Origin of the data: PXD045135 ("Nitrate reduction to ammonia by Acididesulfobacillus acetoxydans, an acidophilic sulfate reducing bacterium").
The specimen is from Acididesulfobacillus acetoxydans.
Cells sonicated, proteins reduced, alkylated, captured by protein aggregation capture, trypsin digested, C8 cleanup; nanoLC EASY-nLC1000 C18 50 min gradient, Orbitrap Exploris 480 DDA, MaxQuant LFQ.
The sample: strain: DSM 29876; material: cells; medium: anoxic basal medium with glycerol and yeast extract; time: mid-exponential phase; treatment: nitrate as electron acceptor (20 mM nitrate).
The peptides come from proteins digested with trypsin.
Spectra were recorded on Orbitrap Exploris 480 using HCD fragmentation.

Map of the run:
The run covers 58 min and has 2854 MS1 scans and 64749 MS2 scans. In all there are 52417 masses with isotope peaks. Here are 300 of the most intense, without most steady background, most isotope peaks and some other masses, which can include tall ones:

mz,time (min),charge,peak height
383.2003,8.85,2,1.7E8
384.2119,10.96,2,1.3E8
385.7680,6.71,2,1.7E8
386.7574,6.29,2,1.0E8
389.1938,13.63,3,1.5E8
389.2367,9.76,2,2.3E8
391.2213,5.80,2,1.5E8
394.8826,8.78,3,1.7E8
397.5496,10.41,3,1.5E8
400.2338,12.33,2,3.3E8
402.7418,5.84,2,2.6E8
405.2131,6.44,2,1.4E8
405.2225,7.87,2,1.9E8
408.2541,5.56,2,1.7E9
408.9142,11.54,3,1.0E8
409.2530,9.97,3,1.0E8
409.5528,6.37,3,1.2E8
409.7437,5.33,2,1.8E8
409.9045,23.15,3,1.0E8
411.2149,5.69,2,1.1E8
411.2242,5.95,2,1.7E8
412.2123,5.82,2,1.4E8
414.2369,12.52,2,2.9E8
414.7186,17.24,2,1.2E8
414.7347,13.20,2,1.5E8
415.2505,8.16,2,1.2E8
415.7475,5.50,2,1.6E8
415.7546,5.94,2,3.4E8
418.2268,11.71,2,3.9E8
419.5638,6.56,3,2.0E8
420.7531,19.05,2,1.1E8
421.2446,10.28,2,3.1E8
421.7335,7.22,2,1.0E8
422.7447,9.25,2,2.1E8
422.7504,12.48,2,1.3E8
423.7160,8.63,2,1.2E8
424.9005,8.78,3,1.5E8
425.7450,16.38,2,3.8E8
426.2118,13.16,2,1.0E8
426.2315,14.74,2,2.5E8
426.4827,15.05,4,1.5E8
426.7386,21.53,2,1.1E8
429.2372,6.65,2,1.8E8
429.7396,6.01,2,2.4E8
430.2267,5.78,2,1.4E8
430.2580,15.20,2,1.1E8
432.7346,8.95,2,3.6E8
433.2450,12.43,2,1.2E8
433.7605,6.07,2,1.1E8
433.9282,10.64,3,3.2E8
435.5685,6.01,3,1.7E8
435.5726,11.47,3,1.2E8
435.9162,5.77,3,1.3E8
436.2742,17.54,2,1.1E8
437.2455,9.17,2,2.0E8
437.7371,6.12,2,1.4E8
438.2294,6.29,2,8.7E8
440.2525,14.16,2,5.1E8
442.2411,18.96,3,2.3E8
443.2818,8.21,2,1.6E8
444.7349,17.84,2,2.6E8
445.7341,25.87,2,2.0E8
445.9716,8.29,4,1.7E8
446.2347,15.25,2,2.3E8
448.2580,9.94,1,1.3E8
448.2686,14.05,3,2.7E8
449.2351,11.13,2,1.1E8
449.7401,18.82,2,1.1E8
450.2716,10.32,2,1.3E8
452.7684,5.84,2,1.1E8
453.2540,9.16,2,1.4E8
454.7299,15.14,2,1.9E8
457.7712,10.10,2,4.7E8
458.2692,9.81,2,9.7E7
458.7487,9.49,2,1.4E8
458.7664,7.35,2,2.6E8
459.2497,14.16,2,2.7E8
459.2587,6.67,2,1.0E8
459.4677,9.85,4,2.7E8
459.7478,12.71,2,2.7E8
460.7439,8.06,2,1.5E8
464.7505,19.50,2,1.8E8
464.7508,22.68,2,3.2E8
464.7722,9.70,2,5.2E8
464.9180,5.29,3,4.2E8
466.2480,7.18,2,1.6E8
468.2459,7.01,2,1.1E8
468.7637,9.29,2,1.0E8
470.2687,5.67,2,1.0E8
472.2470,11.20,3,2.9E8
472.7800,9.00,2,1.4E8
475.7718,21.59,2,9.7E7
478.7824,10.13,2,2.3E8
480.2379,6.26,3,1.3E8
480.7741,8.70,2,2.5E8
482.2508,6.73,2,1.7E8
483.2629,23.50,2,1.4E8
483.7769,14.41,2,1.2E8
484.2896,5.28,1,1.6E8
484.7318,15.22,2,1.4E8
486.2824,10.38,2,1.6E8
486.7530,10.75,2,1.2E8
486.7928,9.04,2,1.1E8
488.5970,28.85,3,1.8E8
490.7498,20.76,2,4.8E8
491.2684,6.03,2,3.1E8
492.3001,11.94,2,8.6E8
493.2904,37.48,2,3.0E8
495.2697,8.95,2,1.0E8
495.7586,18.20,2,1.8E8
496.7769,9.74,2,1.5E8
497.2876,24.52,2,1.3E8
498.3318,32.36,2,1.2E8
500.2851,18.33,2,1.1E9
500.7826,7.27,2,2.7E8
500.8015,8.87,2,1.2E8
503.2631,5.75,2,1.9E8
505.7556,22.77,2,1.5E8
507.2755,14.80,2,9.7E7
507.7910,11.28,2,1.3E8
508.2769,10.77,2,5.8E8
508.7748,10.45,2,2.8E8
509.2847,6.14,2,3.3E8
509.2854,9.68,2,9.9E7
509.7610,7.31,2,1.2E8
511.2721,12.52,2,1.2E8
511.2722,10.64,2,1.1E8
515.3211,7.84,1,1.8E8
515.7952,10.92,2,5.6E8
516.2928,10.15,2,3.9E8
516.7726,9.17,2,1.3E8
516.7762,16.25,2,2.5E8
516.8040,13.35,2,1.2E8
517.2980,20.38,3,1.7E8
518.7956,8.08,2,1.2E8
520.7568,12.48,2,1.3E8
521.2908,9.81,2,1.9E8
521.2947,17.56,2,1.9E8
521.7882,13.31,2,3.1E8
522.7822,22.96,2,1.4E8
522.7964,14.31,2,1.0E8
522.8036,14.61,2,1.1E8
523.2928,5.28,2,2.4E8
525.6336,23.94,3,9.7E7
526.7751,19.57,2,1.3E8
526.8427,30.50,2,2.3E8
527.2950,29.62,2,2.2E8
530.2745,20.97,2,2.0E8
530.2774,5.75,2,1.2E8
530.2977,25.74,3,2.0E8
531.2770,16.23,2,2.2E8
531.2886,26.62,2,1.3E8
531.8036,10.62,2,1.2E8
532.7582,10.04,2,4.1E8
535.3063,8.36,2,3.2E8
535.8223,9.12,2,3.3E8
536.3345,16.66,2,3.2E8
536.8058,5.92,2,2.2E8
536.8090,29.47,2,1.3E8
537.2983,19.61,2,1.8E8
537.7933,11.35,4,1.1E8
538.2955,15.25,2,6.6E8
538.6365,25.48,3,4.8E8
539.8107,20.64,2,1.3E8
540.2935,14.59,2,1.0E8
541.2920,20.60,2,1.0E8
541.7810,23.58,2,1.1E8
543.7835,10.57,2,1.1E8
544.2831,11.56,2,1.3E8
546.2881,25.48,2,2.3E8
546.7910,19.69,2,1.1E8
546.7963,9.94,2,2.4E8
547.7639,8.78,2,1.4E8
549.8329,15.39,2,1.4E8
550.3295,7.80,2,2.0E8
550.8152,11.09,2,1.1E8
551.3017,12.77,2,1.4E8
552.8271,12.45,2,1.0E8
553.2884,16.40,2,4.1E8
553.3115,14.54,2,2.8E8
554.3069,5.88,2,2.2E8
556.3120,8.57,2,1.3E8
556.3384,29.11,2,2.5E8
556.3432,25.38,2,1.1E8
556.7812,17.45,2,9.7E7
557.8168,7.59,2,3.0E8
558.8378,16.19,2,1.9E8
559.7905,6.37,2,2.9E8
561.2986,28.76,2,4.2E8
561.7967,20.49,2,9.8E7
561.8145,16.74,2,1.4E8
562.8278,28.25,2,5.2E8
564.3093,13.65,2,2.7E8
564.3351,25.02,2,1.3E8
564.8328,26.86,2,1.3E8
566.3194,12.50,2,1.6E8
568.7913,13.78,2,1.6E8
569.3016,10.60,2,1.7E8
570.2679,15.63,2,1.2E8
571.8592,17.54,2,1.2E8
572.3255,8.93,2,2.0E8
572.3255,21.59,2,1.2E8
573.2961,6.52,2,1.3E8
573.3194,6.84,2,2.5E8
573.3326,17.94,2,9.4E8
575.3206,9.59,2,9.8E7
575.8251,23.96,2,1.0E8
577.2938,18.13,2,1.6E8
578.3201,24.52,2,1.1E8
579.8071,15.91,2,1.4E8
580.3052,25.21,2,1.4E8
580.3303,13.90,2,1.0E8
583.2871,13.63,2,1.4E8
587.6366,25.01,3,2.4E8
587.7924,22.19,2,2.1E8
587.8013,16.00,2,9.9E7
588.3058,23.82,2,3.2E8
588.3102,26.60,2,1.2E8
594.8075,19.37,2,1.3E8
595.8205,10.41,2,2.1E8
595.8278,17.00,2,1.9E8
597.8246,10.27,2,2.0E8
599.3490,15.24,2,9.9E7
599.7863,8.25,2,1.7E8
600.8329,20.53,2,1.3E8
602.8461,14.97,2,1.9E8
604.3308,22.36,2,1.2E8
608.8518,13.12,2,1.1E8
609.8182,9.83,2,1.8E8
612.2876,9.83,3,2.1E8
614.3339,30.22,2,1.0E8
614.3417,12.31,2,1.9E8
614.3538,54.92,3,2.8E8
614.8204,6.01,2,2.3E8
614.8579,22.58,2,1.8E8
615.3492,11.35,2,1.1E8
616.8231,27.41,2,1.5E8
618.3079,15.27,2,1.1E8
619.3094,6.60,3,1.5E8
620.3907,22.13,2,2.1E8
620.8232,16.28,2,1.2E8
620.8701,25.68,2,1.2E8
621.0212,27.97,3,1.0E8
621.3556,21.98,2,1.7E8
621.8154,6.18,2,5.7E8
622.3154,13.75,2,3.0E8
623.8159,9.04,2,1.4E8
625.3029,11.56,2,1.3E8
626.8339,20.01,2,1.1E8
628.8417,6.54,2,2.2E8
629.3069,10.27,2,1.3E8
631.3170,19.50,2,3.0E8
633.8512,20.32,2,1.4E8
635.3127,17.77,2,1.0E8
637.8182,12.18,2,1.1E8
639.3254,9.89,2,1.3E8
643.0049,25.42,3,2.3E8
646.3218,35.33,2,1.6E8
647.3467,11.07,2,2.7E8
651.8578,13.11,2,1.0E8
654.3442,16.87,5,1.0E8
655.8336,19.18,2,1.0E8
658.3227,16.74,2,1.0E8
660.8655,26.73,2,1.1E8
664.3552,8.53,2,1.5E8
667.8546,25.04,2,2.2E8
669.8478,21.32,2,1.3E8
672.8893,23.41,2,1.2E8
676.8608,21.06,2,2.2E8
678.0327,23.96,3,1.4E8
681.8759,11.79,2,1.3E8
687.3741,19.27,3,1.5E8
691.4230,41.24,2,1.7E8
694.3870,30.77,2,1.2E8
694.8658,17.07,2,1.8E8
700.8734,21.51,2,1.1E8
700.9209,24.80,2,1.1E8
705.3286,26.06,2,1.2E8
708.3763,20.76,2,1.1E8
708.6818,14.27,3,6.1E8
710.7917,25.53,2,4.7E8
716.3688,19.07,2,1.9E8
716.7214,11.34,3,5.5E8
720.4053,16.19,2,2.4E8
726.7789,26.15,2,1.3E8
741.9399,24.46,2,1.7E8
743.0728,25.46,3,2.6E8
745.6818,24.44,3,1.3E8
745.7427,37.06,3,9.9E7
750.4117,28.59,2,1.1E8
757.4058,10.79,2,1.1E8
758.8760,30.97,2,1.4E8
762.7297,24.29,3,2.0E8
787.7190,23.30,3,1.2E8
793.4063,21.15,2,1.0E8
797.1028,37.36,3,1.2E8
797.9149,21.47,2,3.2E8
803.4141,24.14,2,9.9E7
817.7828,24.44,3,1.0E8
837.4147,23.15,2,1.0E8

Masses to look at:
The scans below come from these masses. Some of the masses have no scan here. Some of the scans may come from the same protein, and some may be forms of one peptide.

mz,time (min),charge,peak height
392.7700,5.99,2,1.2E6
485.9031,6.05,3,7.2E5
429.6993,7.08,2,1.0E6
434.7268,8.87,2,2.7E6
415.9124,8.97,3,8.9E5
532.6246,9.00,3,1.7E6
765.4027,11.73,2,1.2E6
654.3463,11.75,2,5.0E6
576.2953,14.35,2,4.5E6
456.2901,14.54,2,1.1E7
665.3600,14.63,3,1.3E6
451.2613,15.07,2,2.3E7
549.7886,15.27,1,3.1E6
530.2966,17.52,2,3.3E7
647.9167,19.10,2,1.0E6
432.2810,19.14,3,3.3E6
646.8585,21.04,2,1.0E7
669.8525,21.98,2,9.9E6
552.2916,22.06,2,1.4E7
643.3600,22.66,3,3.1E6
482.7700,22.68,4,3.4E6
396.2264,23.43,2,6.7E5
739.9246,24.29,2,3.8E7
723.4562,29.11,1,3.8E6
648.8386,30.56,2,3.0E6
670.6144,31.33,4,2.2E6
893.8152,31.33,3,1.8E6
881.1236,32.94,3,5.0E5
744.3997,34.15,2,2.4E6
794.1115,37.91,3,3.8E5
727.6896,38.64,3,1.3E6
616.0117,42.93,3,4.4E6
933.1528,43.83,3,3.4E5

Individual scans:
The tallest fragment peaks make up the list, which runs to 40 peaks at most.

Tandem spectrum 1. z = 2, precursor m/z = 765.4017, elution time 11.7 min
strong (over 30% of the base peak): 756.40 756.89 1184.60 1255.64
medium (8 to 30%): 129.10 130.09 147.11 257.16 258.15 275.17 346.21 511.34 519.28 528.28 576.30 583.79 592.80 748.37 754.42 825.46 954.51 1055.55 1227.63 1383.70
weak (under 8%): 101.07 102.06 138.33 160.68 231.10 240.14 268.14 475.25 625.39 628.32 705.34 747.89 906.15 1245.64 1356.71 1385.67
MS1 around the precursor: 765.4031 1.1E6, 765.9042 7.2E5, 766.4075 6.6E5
Annotated peaks:
101.07,a(1)
102.06,E immonium
129.10,y(1)-18
130.09,y(1)-17
147.11,y(1)
231.10,ET internal
257.16,y(2)-18
258.15,y(2)-17
268.14,b(2)-17
275.17,y(2)
346.21,y(3)
475.25,y(4)
511.34,b(4)
519.28,b(9)-18^2
528.28,b(9)^2
576.30,y(5)
583.79,b(10)-18^2
592.80,b(10)^2
625.39,b(5)
628.32,b(11)^2
705.34,y(6)
754.42,b(6)
756.40,p-18^2
756.89,p-17^2
825.46,b(7)
954.51,b(8)
1055.55,b(9)
1184.60,b(10)
1227.63,y(11)-18
1245.64,y(11)
1255.64,b(11)
1383.70,b(12)
Call: QRIINEAETEAQK (confidence 99%)
Source protein: Archaeal/vacuolar-type H+-ATPase subunit H (DEACI_0853, A0A8S0W506)

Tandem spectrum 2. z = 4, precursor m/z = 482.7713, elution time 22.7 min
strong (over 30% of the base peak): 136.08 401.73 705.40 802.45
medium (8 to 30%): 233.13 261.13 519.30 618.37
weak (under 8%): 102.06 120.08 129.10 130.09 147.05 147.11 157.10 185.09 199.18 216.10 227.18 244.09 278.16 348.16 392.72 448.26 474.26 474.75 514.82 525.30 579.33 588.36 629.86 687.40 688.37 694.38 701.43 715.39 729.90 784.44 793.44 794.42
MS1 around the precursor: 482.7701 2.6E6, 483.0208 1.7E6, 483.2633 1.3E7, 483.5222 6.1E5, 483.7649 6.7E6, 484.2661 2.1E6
Annotated peaks:
102.06,E immonium
129.10,y(1)-18
130.09,y(1)-17
147.11,y(1)
199.18,a(2)
227.18,b(2)
514.82,y(9)^2
579.33,y(10)^2
588.36,y(5)
629.86,y(11)^2
694.38,y(12)^2
701.43,y(6)
729.90,y(13)^2
794.42,y(14)^2
Call: IINEAETEAQKIVERGK (confidence 90%)
Source protein: Archaeal/vacuolar-type H+-ATPase subunit H (DEACI_0853, A0A8S0W506)
Probably mixed in: YPSVAGIMK/2 at m/z 483.26, with b(2) 261.13, y(2) 278.16, b(3) 348.16, y(4) 448.26, y(5) 519.30, y(6) 618.37, b(7) 688.37, y(7) 705.40, y(8) 802.45

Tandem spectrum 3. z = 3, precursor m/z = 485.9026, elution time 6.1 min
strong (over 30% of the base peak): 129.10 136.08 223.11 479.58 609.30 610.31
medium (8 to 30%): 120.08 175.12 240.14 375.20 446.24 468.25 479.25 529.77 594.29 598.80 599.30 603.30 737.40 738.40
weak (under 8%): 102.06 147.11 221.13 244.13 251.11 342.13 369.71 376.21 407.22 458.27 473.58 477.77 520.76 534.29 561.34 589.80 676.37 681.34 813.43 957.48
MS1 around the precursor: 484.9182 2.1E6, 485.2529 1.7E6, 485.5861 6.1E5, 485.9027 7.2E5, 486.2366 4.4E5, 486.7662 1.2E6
Annotated peaks:
120.08,F immonium
129.10,y(1)-18
136.08,Y immonium
147.11,y(1)
223.11,a(2)
251.11,b(2)
407.22,y(7)^2
479.25,y(9)^2
520.76,y(10)-18^2
529.77,y(10)^2
561.34,y(5)
594.29,y(11)-18^2
603.30,y(11)^2
676.37,y(6)
813.43,y(7)
957.48,y(9)
Call: SYFTGSHDGKTQK (confidence 99%)
Source protein: UvrABC system protein C (uvrC, A0A8S0WFL5)
Probably mixed in: EKEETVKYAAER/3 at m/z 484.92, with y(1) 175.12, y(3) 375.20, y(4) 446.24, y(5) 609.30, y(6) 737.40

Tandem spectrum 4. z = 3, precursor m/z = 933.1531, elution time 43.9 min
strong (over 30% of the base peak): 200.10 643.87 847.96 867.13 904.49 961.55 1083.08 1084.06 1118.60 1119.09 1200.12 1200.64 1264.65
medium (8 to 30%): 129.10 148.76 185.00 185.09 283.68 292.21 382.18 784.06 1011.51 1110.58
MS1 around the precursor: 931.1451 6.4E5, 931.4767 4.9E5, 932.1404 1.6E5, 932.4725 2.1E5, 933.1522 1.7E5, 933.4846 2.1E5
Annotated peaks:
200.10,b(3)
382.18,b(5)-17
643.87,y(11)^2
847.96,y(15)^2
904.49,y(16)^2
1083.08,y(19)^2
1118.60,y(20)^2
1119.09,y(20)^2 isotope
1200.12,y(21)^2
Call: AGAAQYADELLGHVDARLQDSLQSLR (confidence 90%)
Source protein: Archaeal/vacuolar-type H+-ATPase subunit H (DEACI_0853, A0A8S0W506)

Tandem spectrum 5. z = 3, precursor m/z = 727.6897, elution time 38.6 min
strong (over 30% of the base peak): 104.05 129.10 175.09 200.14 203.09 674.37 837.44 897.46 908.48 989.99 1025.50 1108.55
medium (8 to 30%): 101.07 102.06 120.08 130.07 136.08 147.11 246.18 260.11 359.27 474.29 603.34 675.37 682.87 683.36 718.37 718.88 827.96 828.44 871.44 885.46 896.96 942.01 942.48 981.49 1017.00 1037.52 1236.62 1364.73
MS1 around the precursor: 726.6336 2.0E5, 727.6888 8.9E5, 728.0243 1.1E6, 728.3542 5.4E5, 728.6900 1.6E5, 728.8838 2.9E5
Annotated peaks:
101.07,Q immonium
102.06,E immonium
104.05,M immonium
129.10,y(1)-18
136.08,Y immonium
147.11,y(1)
175.09,a(2)
200.14,AK internal
203.09,b(2)
246.18,y(2)
260.11,b(3)
359.27,y(3)
474.29,y(4)
603.34,y(5)
674.37,y(6)
682.87,y(12)^2
718.37,y(13)^2
837.44,y(7)
896.96,y(16)^2
897.46,y(16)^2 isotope
908.48,y(8)
989.99,y(18)^2
1017.00,y(19)-17^2
1025.50,y(19)^2
1037.52,y(9)
1108.55,y(10)
1236.62,y(11)
1364.73,y(12)
Call: MAGEDEIAKQAEAYAEDIVK (confidence 99%)
Source protein: Archaeal/vacuolar-type H+-ATPase subunit H (DEACI_0853, A0A8S0W506)

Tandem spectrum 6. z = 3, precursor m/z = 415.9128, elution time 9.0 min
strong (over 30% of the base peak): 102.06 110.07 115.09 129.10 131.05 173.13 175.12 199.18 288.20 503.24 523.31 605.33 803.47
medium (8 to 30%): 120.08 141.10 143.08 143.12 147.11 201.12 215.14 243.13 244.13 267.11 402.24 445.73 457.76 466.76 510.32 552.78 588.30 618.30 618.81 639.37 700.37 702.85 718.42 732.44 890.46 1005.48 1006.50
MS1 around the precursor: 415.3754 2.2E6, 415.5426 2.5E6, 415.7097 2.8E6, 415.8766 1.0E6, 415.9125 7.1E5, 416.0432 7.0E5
Annotated peaks:
102.06,E immonium
173.13,a(2)
175.12,y(1)
201.12,b(2)
402.24,y(7)^2
457.76,y(8)-18^2
466.76,y(8)^2
523.31,y(9)^2
732.44,y(6)
803.47,y(7)
Call: SILEASDKVKR (confidence 99%)
Source protein: Glycerol kinase (DEACI_1499, A0A8S0XB70)

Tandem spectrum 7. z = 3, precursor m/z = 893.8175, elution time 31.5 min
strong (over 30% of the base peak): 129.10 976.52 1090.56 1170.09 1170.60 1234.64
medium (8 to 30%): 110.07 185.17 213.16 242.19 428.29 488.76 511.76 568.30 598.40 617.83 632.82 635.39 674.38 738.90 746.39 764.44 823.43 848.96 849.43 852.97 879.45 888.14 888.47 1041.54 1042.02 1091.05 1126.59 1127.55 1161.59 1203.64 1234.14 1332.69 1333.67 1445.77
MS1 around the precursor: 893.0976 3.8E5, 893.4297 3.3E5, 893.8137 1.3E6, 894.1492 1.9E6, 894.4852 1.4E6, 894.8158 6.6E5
Annotated peaks:
110.07,H immonium
185.17,a(2)
213.16,b(2)
242.19,LK internal
428.29,b(4)
488.76,y(8)^2
598.40,b(6)
617.83,b(12)^2
635.39,y(5)
674.38,b(13)^2
738.90,b(14)^2
764.44,y(6)
888.14,p-17^3
888.47,p-17^3 isotope
976.52,y(8)
1090.56,y(9)
1091.05,y(19)^2
1126.59,y(20)^2
1161.59,y(21)-17^2
1170.09,y(21)^2
1170.60,y(21)^2 isotope
1203.64,y(10)
1234.14,y(22)^2
1234.64,y(22)^2 isotope
1332.69,y(11)
1445.77,y(12)
Call: VLKSAVANAEHNLELNPDELFVTR (confidence 99%)
Source protein: Large ribosomal subunit protein uL22 (rplV, A0A8S0XAN2)

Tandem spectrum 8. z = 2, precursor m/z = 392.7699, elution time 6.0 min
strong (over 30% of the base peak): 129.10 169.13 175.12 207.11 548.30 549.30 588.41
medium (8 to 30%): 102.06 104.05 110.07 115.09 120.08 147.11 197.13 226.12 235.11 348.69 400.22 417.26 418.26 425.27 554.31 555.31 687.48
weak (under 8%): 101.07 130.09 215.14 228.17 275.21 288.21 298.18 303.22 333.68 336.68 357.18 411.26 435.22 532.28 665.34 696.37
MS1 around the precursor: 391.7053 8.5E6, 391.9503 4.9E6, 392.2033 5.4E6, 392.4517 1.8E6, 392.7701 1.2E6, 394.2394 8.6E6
Annotated peaks:
129.10,y(1)-18
130.09,y(1)-17
147.11,y(1)
169.13,a(2)
197.13,b(2)
298.18,b(3)
588.41,y(5)
687.48,y(6)
Call: PVTKVLK (confidence 95%)
Source protein: Large ribosomal subunit protein uL22 (rplV, A0A8S0XAN2)

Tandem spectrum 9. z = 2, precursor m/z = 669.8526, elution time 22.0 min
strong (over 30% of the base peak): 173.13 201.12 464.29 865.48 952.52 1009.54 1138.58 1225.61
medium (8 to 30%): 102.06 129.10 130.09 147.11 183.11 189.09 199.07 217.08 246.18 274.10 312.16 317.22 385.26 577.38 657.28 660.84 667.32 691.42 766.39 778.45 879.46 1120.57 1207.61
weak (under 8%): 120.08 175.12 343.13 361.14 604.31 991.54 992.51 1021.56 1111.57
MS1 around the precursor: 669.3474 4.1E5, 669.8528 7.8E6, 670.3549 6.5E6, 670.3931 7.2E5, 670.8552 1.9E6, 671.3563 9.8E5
Annotated peaks:
102.06,E immonium
120.08,F immonium
129.10,y(1)-18
130.09,y(1)-17
147.11,y(1)
173.13,a(2)
183.11,b(2)-18
189.09,SE-28 internal
199.07,SE-18 internal
201.12,b(2)
217.08,SE internal
246.18,y(2)
274.10,SEG internal
312.16,b(3)-18
317.22,y(3)
464.29,y(4)
577.38,y(5)
604.31,y(12)-18^2
691.42,y(6)
778.45,y(7)
865.48,y(8)
952.52,y(9)
992.51,y(10)-17
1009.54,y(10)
1120.57,y(11)-18
1138.58,y(11)
1207.61,y(12)-18
1225.61,y(12)
Call: ISEGSSSNIFAVK (confidence 99%)
Source protein: D-alanine aminotransferase (DEACI_1381, A0A8S0VWN3)

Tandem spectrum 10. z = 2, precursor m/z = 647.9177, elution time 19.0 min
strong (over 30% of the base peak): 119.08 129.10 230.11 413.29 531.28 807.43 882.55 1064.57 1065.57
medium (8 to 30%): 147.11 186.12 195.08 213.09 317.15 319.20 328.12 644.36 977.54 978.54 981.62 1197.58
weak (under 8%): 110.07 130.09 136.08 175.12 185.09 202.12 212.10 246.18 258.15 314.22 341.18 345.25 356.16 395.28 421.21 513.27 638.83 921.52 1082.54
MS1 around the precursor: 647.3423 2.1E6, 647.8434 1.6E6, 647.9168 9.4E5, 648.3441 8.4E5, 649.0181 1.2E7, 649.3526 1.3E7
Annotated peaks:
175.12,y(1)
186.12,b(2)
314.22,b(3)
395.28,b(4)-18
413.29,b(4)
882.55,y(8)
981.62,y(9)
Call: GKKVPEALAILR (confidence 90%)
Source protein: Large ribosomal subunit protein uL22 (rplV, A0A8S0XAN2)
Probably mixed in: TQSGIYLPDTAK/2 at m/z 647.34, with y(1) 147.11, b(2) 230.11, b(3) 317.15, y(3) 319.20, y(5) 531.28, y(6) 644.36, y(7) 807.43, y(9) 977.54, y(10) 1064.57

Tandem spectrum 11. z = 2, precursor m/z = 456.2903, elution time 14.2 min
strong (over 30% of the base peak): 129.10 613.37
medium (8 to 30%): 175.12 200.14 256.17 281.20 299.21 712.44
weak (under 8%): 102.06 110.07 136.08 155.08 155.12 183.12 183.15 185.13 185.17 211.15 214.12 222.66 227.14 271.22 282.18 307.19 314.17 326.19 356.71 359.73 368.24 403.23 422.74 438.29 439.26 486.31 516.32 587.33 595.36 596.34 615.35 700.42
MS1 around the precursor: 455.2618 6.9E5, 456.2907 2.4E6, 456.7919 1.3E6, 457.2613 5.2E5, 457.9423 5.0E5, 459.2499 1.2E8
Annotated peaks:
175.12,y(1)
183.12,b(2)-17
183.15,PL-28 internal
200.14,b(2)
211.15,PL internal
271.22,a(3)
281.20,b(3)-18
282.18,b(3)-17
299.21,b(3)
307.19,y(5)^2
403.23,y(3)
516.32,y(4)
595.36,y(5)-18
596.34,y(5)-17
613.37,y(5)
712.44,y(6)
Call: AKVPLLDR (confidence 99%)
Source protein: D-alanine aminotransferase (DEACI_1381, A0A8S0VWN3)

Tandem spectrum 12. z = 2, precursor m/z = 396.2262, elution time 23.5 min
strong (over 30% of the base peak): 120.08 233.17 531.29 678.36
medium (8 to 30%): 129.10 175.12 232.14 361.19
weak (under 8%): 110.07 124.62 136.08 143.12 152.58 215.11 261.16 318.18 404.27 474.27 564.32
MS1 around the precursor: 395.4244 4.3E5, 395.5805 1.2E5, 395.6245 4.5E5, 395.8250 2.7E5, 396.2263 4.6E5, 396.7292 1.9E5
Annotated peaks:
120.08,F immonium
175.12,y(1)
215.11,y(2)-17
232.14,y(2)
233.17,a(2)
261.16,b(2)
318.18,b(3)
361.19,y(3)
474.27,y(4)
531.29,y(5)
678.36,y(6)
Call: LFGIEGR (confidence 99%)
Source protein: D-tagatose-1,6-bisphosphate aldolase subunit GatY (DEACI_1561, A0A8S0W2R3)

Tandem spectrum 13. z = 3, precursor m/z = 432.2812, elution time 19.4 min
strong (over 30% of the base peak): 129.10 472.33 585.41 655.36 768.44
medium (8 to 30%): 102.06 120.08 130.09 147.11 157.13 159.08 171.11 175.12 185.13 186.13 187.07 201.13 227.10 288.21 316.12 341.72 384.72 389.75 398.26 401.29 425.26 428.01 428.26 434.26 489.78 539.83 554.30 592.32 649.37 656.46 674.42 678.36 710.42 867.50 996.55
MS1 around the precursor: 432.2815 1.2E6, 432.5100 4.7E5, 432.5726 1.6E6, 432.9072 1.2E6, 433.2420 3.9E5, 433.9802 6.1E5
Annotated peaks:
102.06,E immonium
175.12,y(1)
186.13,b(2)
288.21,y(2)
401.29,y(3)
472.33,y(4)
585.41,y(5)
656.46,y(6)
710.42,b(7)
Call: GKKVPEALAILR (confidence 99%)
Source protein: Large ribosomal subunit protein uL22 (rplV, A0A8S0XAN2)

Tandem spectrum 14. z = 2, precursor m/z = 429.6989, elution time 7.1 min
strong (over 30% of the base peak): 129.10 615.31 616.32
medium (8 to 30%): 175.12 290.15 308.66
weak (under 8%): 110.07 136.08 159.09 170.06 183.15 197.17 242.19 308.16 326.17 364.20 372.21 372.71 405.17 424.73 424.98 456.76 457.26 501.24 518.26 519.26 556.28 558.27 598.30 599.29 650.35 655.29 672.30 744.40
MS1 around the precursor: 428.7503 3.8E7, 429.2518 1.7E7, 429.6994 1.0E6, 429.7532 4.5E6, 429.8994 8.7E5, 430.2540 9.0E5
Annotated peaks:
159.09,W immonium
290.15,y(2)
501.24,y(5)
558.27,y(6)
655.29,y(7)-17
672.30,y(7)
Call: WNGGGPRD (confidence 90%)
Source protein: Flavin prenyltransferase UbiX (ubiX, A0A8S0XBY5)

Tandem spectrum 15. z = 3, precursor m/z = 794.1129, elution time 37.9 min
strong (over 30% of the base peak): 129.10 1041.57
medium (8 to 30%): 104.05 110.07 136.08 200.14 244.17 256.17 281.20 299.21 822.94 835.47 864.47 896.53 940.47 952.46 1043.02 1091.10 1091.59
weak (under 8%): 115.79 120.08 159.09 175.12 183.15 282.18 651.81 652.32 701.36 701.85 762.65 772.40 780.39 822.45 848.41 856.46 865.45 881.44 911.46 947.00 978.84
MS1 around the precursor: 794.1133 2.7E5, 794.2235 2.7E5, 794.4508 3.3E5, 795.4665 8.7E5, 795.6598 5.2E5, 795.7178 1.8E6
Relative to scan 11, the neutral mass is about 1468.75 Da heavier. The peaks in common include scan 11's b(2), b(3) and y(1). Moved by the same mass, divided by the ion's charge: scan 11's y(5)^2 to 1041.57 (y(18)^2 here).
Annotated peaks:
120.08,F immonium
136.08,Y immonium
175.12,y(1)
200.14,b(2)
281.20,b(3)-18
282.18,b(3)-17
299.21,b(3)
822.45,y(14)^2
835.47,y(7)
1041.57,y(18)^2
1091.10,y(19)^2
Call: AKVPLLDRGYLFGDGVYEVLR (confidence 60%)
Source protein: D-alanine aminotransferase (DEACI_1381, A0A8S0VWN3), if the peptide is right

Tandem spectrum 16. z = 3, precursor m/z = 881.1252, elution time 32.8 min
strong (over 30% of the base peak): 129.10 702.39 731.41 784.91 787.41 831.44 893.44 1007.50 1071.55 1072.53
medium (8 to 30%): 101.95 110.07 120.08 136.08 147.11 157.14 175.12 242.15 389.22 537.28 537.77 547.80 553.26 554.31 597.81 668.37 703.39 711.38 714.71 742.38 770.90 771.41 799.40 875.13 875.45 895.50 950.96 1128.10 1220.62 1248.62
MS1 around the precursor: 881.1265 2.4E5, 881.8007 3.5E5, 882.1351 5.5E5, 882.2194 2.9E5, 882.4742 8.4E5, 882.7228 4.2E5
Annotated peaks: no ion series assigned
Call: unidentified

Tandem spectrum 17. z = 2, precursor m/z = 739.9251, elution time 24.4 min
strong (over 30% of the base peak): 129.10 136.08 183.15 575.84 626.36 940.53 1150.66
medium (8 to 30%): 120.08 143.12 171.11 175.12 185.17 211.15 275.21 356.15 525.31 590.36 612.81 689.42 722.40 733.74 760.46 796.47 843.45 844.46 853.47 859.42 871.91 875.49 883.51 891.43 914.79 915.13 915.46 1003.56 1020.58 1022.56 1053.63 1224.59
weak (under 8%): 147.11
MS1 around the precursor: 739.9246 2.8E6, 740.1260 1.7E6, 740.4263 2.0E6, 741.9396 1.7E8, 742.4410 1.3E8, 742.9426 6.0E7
Annotated peaks:
143.12,a(2)
171.11,b(2)
175.12,y(1)
183.15,PL-28 internal
211.15,PL internal
525.31,PLGSGI internal
575.84,y(12)^2
626.36,y(6)
796.47,y(8)
883.51,y(9)
940.53,y(10)
1150.66,y(12)
Call: IGGTPLGSGIPGPVTR (confidence 99%)
Source protein: D-alanine aminotransferase (DEACI_1381, A0A8S0VWN3)
Probably mixed in: GLPLAYNKDM(ox)QEDKESVFDAVDTVKK/4 at m/z 739.88, with y(1) 147.11, y(2) 275.21, y(5) 590.36, y(6) 689.42, y(7) 760.46, y(8) 875.49

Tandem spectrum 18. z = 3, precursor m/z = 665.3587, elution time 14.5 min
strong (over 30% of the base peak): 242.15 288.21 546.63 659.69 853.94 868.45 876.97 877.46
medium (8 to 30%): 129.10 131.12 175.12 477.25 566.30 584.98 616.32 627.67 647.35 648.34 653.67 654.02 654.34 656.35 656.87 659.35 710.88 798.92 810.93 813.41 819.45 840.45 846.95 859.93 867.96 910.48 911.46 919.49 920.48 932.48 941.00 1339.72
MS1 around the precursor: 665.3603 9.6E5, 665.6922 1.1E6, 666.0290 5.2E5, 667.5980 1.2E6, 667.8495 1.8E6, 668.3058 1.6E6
Annotated peaks:
175.12,y(1)
242.15,b(2)
288.21,y(2)
477.25,y(7)^2
546.63,y(13)^3
584.98,y(14)^3
627.67,y(15)^3
659.69,p-17^3
710.88,y(11)-17^2
810.93,y(13)-17^2
819.45,y(13)^2
853.94,b(14)^2
867.96,y(14)-18^2
868.45,b(8)-17
876.97,y(14)^2
910.48,b(15)^2
932.48,y(15)-17^2
941.00,y(15)^2
Call: LQDSLQSLRHNREELR (confidence 90%)
Source protein: Archaeal/vacuolar-type H+-ATPase subunit H (DEACI_0853, A0A8S0W506)

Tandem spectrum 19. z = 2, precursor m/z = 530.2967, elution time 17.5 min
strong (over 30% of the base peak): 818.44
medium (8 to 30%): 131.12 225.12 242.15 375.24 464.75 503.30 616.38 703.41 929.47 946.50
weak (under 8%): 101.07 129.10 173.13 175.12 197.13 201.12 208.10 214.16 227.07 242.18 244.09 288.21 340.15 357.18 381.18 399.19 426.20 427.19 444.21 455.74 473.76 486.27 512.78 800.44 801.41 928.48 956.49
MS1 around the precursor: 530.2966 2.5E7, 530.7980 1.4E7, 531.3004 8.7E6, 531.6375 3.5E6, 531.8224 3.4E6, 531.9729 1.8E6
Against scan 18, the neutral mass is about 934.48 Da lighter. The peaks in common include that scan's b(2), y(1) and y(2). Shifted by that mass, divided by the ion's charge: scan 18's y(15)^2 to 473.76 (y(8)^2 here).
Annotated peaks:
101.07,Q immonium
173.13,SL-28 internal
175.12,y(1)
201.12,SL internal
214.16,a(2)
225.12,b(2)-17
242.15,b(2)
244.09,QD internal
288.21,y(2)
340.15,b(3)-17
357.18,b(3)
375.24,y(3)
426.20,b(4)-18
427.19,b(4)-17
444.21,b(4)
464.75,y(8)-18^2
473.76,y(8)^2
486.27,y(4)-17
503.30,y(4)
616.38,y(5)
703.41,y(6)
800.44,y(7)-18
801.41,y(7)-17
818.44,y(7)
929.47,y(8)-17
946.50,y(8)
Call: LQDSLQSLR (confidence 99%)
Source protein: Archaeal/vacuolar-type H+-ATPase subunit H (DEACI_0853, A0A8S0W506)

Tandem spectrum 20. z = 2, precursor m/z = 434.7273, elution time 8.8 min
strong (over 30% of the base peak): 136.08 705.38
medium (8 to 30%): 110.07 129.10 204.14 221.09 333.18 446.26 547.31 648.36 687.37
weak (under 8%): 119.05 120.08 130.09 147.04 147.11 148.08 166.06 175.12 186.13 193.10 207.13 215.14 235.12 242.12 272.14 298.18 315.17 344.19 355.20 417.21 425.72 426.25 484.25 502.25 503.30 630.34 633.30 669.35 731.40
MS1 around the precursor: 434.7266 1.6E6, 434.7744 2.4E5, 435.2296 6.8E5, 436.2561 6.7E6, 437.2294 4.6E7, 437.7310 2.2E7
Annotated peaks:
129.10,y(1)-18
130.09,y(1)-17
136.08,Y immonium
147.11,y(1)
186.13,y(2)-18
193.10,a(2)
204.14,y(2)
215.14,TL internal
221.09,b(2)
315.17,y(3)-18
333.18,y(3)
344.19,y(7)-18^2
425.72,p-18^2
446.26,y(4)
547.31,y(5)
630.34,y(6)-18
648.36,y(6)
687.37,y(7)-18
705.38,y(7)
Call: YGTTLEGK (confidence 99%)
Source protein: RNA polymerase sigma factor 54 interaction domain protein (DEACI_1802, A0A8S0W7U7)

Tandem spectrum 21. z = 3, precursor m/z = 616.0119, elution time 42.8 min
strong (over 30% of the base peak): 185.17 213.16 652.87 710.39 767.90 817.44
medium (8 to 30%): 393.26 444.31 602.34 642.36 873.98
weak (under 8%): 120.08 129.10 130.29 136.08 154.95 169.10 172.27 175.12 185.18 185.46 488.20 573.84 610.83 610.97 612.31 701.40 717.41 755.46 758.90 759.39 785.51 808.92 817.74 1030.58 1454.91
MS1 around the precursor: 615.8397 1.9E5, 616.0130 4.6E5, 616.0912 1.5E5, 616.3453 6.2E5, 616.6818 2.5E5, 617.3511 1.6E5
Annotated peaks:
120.08,F immonium
175.12,y(1)
185.17,a(2)
213.16,b(2)
393.26,y(6)^2
444.31,y(3)
573.84,y(9)^2
602.34,y(10)^2
652.87,y(11)^2
710.39,y(12)^2
758.90,y(13)-18^2
759.39,y(13)-17^2
767.90,y(13)^2
808.92,y(14)-17^2
817.44,y(14)^2
873.98,y(15)^2
1030.58,y(8)-17
Call: VLVDDTGVFDILDRIR (confidence 99%)
Source protein: Archaeal/vacuolar-type H+-ATPase subunit H (DEACI_0853, A0A8S0W506)

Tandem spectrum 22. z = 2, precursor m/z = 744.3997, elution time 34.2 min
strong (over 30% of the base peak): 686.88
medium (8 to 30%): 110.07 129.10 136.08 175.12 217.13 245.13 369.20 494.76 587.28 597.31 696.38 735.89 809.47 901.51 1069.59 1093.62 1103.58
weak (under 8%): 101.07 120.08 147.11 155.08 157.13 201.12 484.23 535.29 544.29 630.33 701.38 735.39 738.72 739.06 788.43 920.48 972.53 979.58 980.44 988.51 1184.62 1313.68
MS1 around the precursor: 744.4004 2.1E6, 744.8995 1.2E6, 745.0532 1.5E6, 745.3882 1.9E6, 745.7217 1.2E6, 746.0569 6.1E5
Annotated peaks:
101.07,Q immonium
175.12,y(1)
201.12,a(2)
587.28,b(5)
630.33,y(11)^2
686.88,y(12)^2
735.39,p-18^2
735.89,p-17^2
788.43,y(7)
901.51,y(8)
1103.58,y(10)
1184.62,b(11)
1313.68,b(12)
Call: DLRSDLAQALTER (confidence 99%)
Source protein: YtxH-like protein (DEACI_0706, A0A8S0XV74)
Probably mixed in: LAPFLTYDQDPYIVIDHGR/3 at m/z 745.05, with y(3) 369.20, y(4) 484.23, y(5) 597.31, y(6) 696.38, y(8) 972.53, y(9) 1069.59

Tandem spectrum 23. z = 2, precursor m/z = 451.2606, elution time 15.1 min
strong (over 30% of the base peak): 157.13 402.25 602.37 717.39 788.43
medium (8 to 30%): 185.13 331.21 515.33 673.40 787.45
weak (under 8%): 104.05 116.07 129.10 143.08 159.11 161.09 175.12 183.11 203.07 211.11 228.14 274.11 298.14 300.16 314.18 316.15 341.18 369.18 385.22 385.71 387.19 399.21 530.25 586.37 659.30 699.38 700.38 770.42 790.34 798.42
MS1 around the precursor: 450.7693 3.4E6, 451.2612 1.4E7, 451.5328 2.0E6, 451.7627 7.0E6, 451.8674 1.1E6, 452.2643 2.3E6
Annotated peaks:
157.13,a(2)
175.12,y(1)
185.13,b(2)
203.07,DS internal
228.14,AGV internal
274.11,ADS internal
298.14,DSL-18 internal
300.16,b(3)
314.18,y(3)-17
316.15,DSL internal
331.21,y(3)
369.18,b(4)-18
385.22,y(4)-17
385.71,y(8)-18^2
387.19,b(4)
402.25,y(4)
515.33,y(5)
602.37,y(6)
699.38,y(7)-18
717.39,y(7)
770.42,y(8)-18
788.43,y(8)
Call: LADSLAGVR (confidence 99%)
Source protein: D-alanine aminotransferase (DEACI_1381, A0A8S0VWN3)
Probably mixed in: STGMSVMEMSHR/3 at m/z 451.53, with y(3) 399.21, y(4) 530.25, y(5) 659.30, y(6) 790.34

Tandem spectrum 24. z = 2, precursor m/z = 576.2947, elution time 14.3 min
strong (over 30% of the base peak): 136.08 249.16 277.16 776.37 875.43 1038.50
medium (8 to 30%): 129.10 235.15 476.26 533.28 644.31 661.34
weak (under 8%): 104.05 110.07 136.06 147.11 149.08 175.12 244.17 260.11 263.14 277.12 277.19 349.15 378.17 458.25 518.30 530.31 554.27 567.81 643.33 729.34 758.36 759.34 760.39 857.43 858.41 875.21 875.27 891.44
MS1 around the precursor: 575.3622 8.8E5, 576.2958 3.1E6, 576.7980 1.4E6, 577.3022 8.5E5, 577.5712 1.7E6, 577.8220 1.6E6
Annotated peaks:
104.05,M immonium
129.10,y(1)-18
136.08,Y immonium
147.11,y(1)
235.15,YV-28 internal
249.16,a(2)
263.14,YV internal
277.16,b(2)
458.25,y(4)-18
476.26,y(4)
533.28,y(5)
643.33,y(6)-18
644.31,y(6)-17
661.34,y(6)
758.36,y(7)-18
759.34,y(7)-17
776.37,y(7)
857.43,y(8)-18
858.41,y(8)-17
875.43,y(8)
1038.50,y(9)
Call: IYVDQGPTMK (confidence 99%)
Source protein: Large ribosomal subunit protein uL22 (rplV, A0A8S0XAN2)

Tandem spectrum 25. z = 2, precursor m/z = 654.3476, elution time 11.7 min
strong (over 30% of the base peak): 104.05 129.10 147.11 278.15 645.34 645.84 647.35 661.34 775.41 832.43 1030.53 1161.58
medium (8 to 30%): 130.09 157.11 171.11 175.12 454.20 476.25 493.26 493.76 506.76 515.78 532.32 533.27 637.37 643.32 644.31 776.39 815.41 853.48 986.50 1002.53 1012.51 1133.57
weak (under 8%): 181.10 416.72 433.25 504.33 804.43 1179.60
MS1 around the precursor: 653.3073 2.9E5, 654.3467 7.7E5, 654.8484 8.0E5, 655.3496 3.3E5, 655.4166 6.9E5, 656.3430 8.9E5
Against scan 24, this peptide measures about 156.11 Da heavier. Shared peaks include scan 24's y(1), y(4), y(5) and y(6). Shifted by that mass: scan 24's b(2) to 433.25 (b(3) here).
Annotated peaks:
104.05,M immonium
129.10,y(1)-18
130.09,y(1)-17
147.11,y(1)
278.15,y(2)
416.72,b(7)^2
433.25,b(3)
476.25,y(4)
504.33,a(4)
506.76,b(9)-18^2
532.32,b(4)
533.27,y(5)
644.31,y(6)-17
645.34,p-18^2
645.84,p-17^2
647.35,b(5)
661.34,y(6)
775.41,b(6)
815.41,b(7)-17
832.43,b(7)
1030.53,b(9)
1133.57,y(10)-18
1161.58,b(10)
Call: RIYVDQGPTMK (confidence 99%)
Source protein: Large ribosomal subunit protein uL22 (rplV, A0A8S0XAN2)

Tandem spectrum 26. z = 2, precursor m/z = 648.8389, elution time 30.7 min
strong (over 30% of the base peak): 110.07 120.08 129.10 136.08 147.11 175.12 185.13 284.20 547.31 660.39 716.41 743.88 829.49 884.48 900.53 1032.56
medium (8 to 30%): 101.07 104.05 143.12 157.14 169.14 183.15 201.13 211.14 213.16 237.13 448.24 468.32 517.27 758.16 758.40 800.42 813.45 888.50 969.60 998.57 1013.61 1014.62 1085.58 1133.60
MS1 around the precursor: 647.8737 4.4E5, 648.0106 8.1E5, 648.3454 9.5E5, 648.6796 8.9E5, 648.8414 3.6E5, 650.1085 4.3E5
Annotated peaks:
104.05,M immonium
136.08,Y immonium
175.12,y(1)
237.13,a(2)
448.24,y(4)
547.31,y(5)
660.39,y(6)
888.50,y(8)
1032.56,y(10)
1133.60,y(11)
Call: YTGSDLLVAMAR (confidence 99%)
Source protein: D-tagatose-1,6-bisphosphate aldolase subunit GatY (DEACI_1561, A0A8S0W2R3)
Probably mixed in: LAVIAIGGNSLIR/2 at m/z 648.91, with b(2) 185.13, b(3) 284.20, b(5) 468.32, y(7) 716.41, y(8) 829.49, y(9) 900.53, y(10) 1013.61

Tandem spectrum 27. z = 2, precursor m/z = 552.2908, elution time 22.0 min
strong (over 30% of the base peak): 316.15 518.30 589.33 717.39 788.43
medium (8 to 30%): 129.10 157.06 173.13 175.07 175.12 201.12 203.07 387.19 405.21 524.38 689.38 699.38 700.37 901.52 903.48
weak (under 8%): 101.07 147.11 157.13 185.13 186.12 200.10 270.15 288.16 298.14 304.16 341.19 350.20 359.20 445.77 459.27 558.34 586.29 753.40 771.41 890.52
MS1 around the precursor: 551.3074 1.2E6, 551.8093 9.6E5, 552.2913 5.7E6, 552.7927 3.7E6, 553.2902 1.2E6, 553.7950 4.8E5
Relative to scan 22, the neutral mass is about 384.22 Da lighter. The peaks in common include scan 22's y(1), y(7) and y(8).
Annotated peaks:
101.07,Q immonium
157.13,LA-28 internal
175.07,a(2)
175.12,y(1)
185.13,LA internal
200.10,AQ internal
203.07,b(2)
288.16,a(3)
298.14,b(3)-18
304.16,y(2)
316.15,b(3)
350.20,y(6)-18^2
359.20,y(6)^2
387.19,b(4)
405.21,y(3)
518.30,y(4)
586.29,b(6)
589.33,y(5)
700.37,y(6)-17
717.39,y(6)
771.41,y(7)-17
788.43,y(7)
901.52,y(8)
Call: SDLAQALTER (confidence 99%)
Source protein: YtxH-like protein (DEACI_0706, A0A8S0XV74)

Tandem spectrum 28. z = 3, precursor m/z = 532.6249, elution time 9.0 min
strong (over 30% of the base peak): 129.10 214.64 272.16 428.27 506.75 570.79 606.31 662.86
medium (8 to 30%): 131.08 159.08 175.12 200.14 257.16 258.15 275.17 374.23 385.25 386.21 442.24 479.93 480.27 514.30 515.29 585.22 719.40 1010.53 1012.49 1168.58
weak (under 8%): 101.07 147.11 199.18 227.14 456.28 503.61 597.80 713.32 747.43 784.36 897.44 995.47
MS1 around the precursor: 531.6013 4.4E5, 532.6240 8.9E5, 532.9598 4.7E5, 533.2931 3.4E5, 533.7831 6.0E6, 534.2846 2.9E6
Annotated peaks:
131.08,a(2)
159.08,b(2)
175.12,y(1)
200.14,AK internal
214.64,y(3)^2
272.16,b(3)
385.25,b(4)
428.27,y(3)
442.24,y(11)^3
456.28,b(5)
479.93,y(12)^3
480.27,y(12)^3 isotope
503.61,y(13)^3
506.75,y(8)^2
570.79,y(9)^2
585.22,PEEND internal
597.80,y(10)-17^2
606.31,y(10)^2
662.86,y(11)^2
719.40,y(12)^2
1012.49,y(8)
1168.58,b(11)
Call: SALLAKPEENDPRR (confidence 99%)
Source protein: D-tagatose-1,6-bisphosphate aldolase subunit GatY (DEACI_1561, A0A8S0W2R3)

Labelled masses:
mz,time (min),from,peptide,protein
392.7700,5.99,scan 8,PVTKVLK,rplV
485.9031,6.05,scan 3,SYFTGSHDGKTQK,uvrC
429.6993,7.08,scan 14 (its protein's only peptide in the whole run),WNGGGPRD,ubiX (rests on one peptide)
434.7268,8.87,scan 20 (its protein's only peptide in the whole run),YGTTLEGK,RNA polymerase sigma factor 54 interaction domain protein (A0A8S0W7U7) (rests on one peptide)
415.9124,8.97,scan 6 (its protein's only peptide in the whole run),SILEASDKVKR,Glycerol kinase (A0A8S0XB70) (rests on one peptide)
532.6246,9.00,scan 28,SALLAKPEENDPRR,"D-tagatose-1,6-bisphosphate aldolase subunit GatY (A0A8S0W2R3)"
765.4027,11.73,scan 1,QRIINEAETEAQK,Archaeal/vacuolar-type H+-ATPase subunit H (A0A8S0W506)
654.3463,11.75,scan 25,RIYVDQGPTMK,rplV
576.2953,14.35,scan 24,IYVDQGPTMK,rplV
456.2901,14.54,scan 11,AKVPLLDR,D-alanine aminotransferase (A0A8S0VWN3)
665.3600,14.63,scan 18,LQDSLQSLRHNREELR,Archaeal/vacuolar-type H+-ATPase subunit H (A0A8S0W506)
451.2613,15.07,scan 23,LADSLAGVR,D-alanine aminotransferase (A0A8S0VWN3)
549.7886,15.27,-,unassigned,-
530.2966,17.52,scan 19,LQDSLQSLR,Archaeal/vacuolar-type H+-ATPase subunit H (A0A8S0W506)
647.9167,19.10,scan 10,GKKVPEALAILR,rplV
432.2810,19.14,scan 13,GKKVPEALAILR,rplV
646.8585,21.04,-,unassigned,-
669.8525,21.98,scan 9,ISEGSSSNIFAVK,D-alanine aminotransferase (A0A8S0VWN3)
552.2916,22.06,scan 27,SDLAQALTER,YtxH-like protein (A0A8S0XV74)
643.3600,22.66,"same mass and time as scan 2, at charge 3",IINEAETEAQKIVERGK,Archaeal/vacuolar-type H+-ATPase subunit H (A0A8S0W506)
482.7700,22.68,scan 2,IINEAETEAQKIVERGK,Archaeal/vacuolar-type H+-ATPase subunit H (A0A8S0W506)
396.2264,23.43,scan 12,LFGIEGR,"D-tagatose-1,6-bisphosphate aldolase subunit GatY (A0A8S0W2R3)"
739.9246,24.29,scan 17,IGGTPLGSGIPGPVTR,D-alanine aminotransferase (A0A8S0VWN3)
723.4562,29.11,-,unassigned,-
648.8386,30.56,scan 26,YTGSDLLVAMAR,"D-tagatose-1,6-bisphosphate aldolase subunit GatY (A0A8S0W2R3)"
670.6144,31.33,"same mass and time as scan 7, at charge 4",VLKSAVANAEHNLELNPDELFVTR,rplV
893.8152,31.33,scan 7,VLKSAVANAEHNLELNPDELFVTR,rplV
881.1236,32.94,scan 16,unassigned,-
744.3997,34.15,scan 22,DLRSDLAQALTER,YtxH-like protein (A0A8S0XV74)
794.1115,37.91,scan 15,AKVPLLDRGYLFGDGVYEVLR (uncertain),"D-alanine aminotransferase (A0A8S0VWN3), if the peptide is right"
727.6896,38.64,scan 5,MAGEDEIAKQAEAYAEDIVK,Archaeal/vacuolar-type H+-ATPase subunit H (A0A8S0W506)
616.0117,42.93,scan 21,VLVDDTGVFDILDRIR,Archaeal/vacuolar-type H+-ATPase subunit H (A0A8S0W506)
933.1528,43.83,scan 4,AGAAQYADELLGHVDARLQDSLQSLR,Archaeal/vacuolar-type H+-ATPase subunit H (A0A8S0W506)

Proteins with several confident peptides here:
- Scans 1, 2, 4, 5, 18, 19 and 21: 7 peptides of Archaeal/vacuolar-type H+-ATPase subunit H (DEACI_0853, A0A8S0W506). These scans cover residues 30-45, 63-81, 87-106 and 117-149 of its 179 residues.
- Scans 7, 8, 10, 13, 24 and 25: 5 peptides of Large ribosomal subunit protein uL22 (rplV, A0A8S0XAN2). These scans cover residues 26-37 and 46-83 of its 113 residues.
- Scans 9, 11, 17 and 23: 4 peptides of D-alanine aminotransferase (DEACI_1381, A0A8S0VWN3). These scans cover residues 17-24, 53-61, 178-190 and 254-269 of its 283 residues. Scan 15 may belong here too.
- Scans 12, 26 and 28: 3 peptides of D-tagatose-1,6-bisphosphate aldolase subunit GatY (DEACI_1561, A0A8S0W2R3). These scans cover residues 56-67, 245-258 and 277-283 of its 284 residues.
- Scans 22 and 27: 2 peptides of YtxH-like protein (DEACI_0706, A0A8S0XV74). These scans cover residues 37-49 of its 99 residues.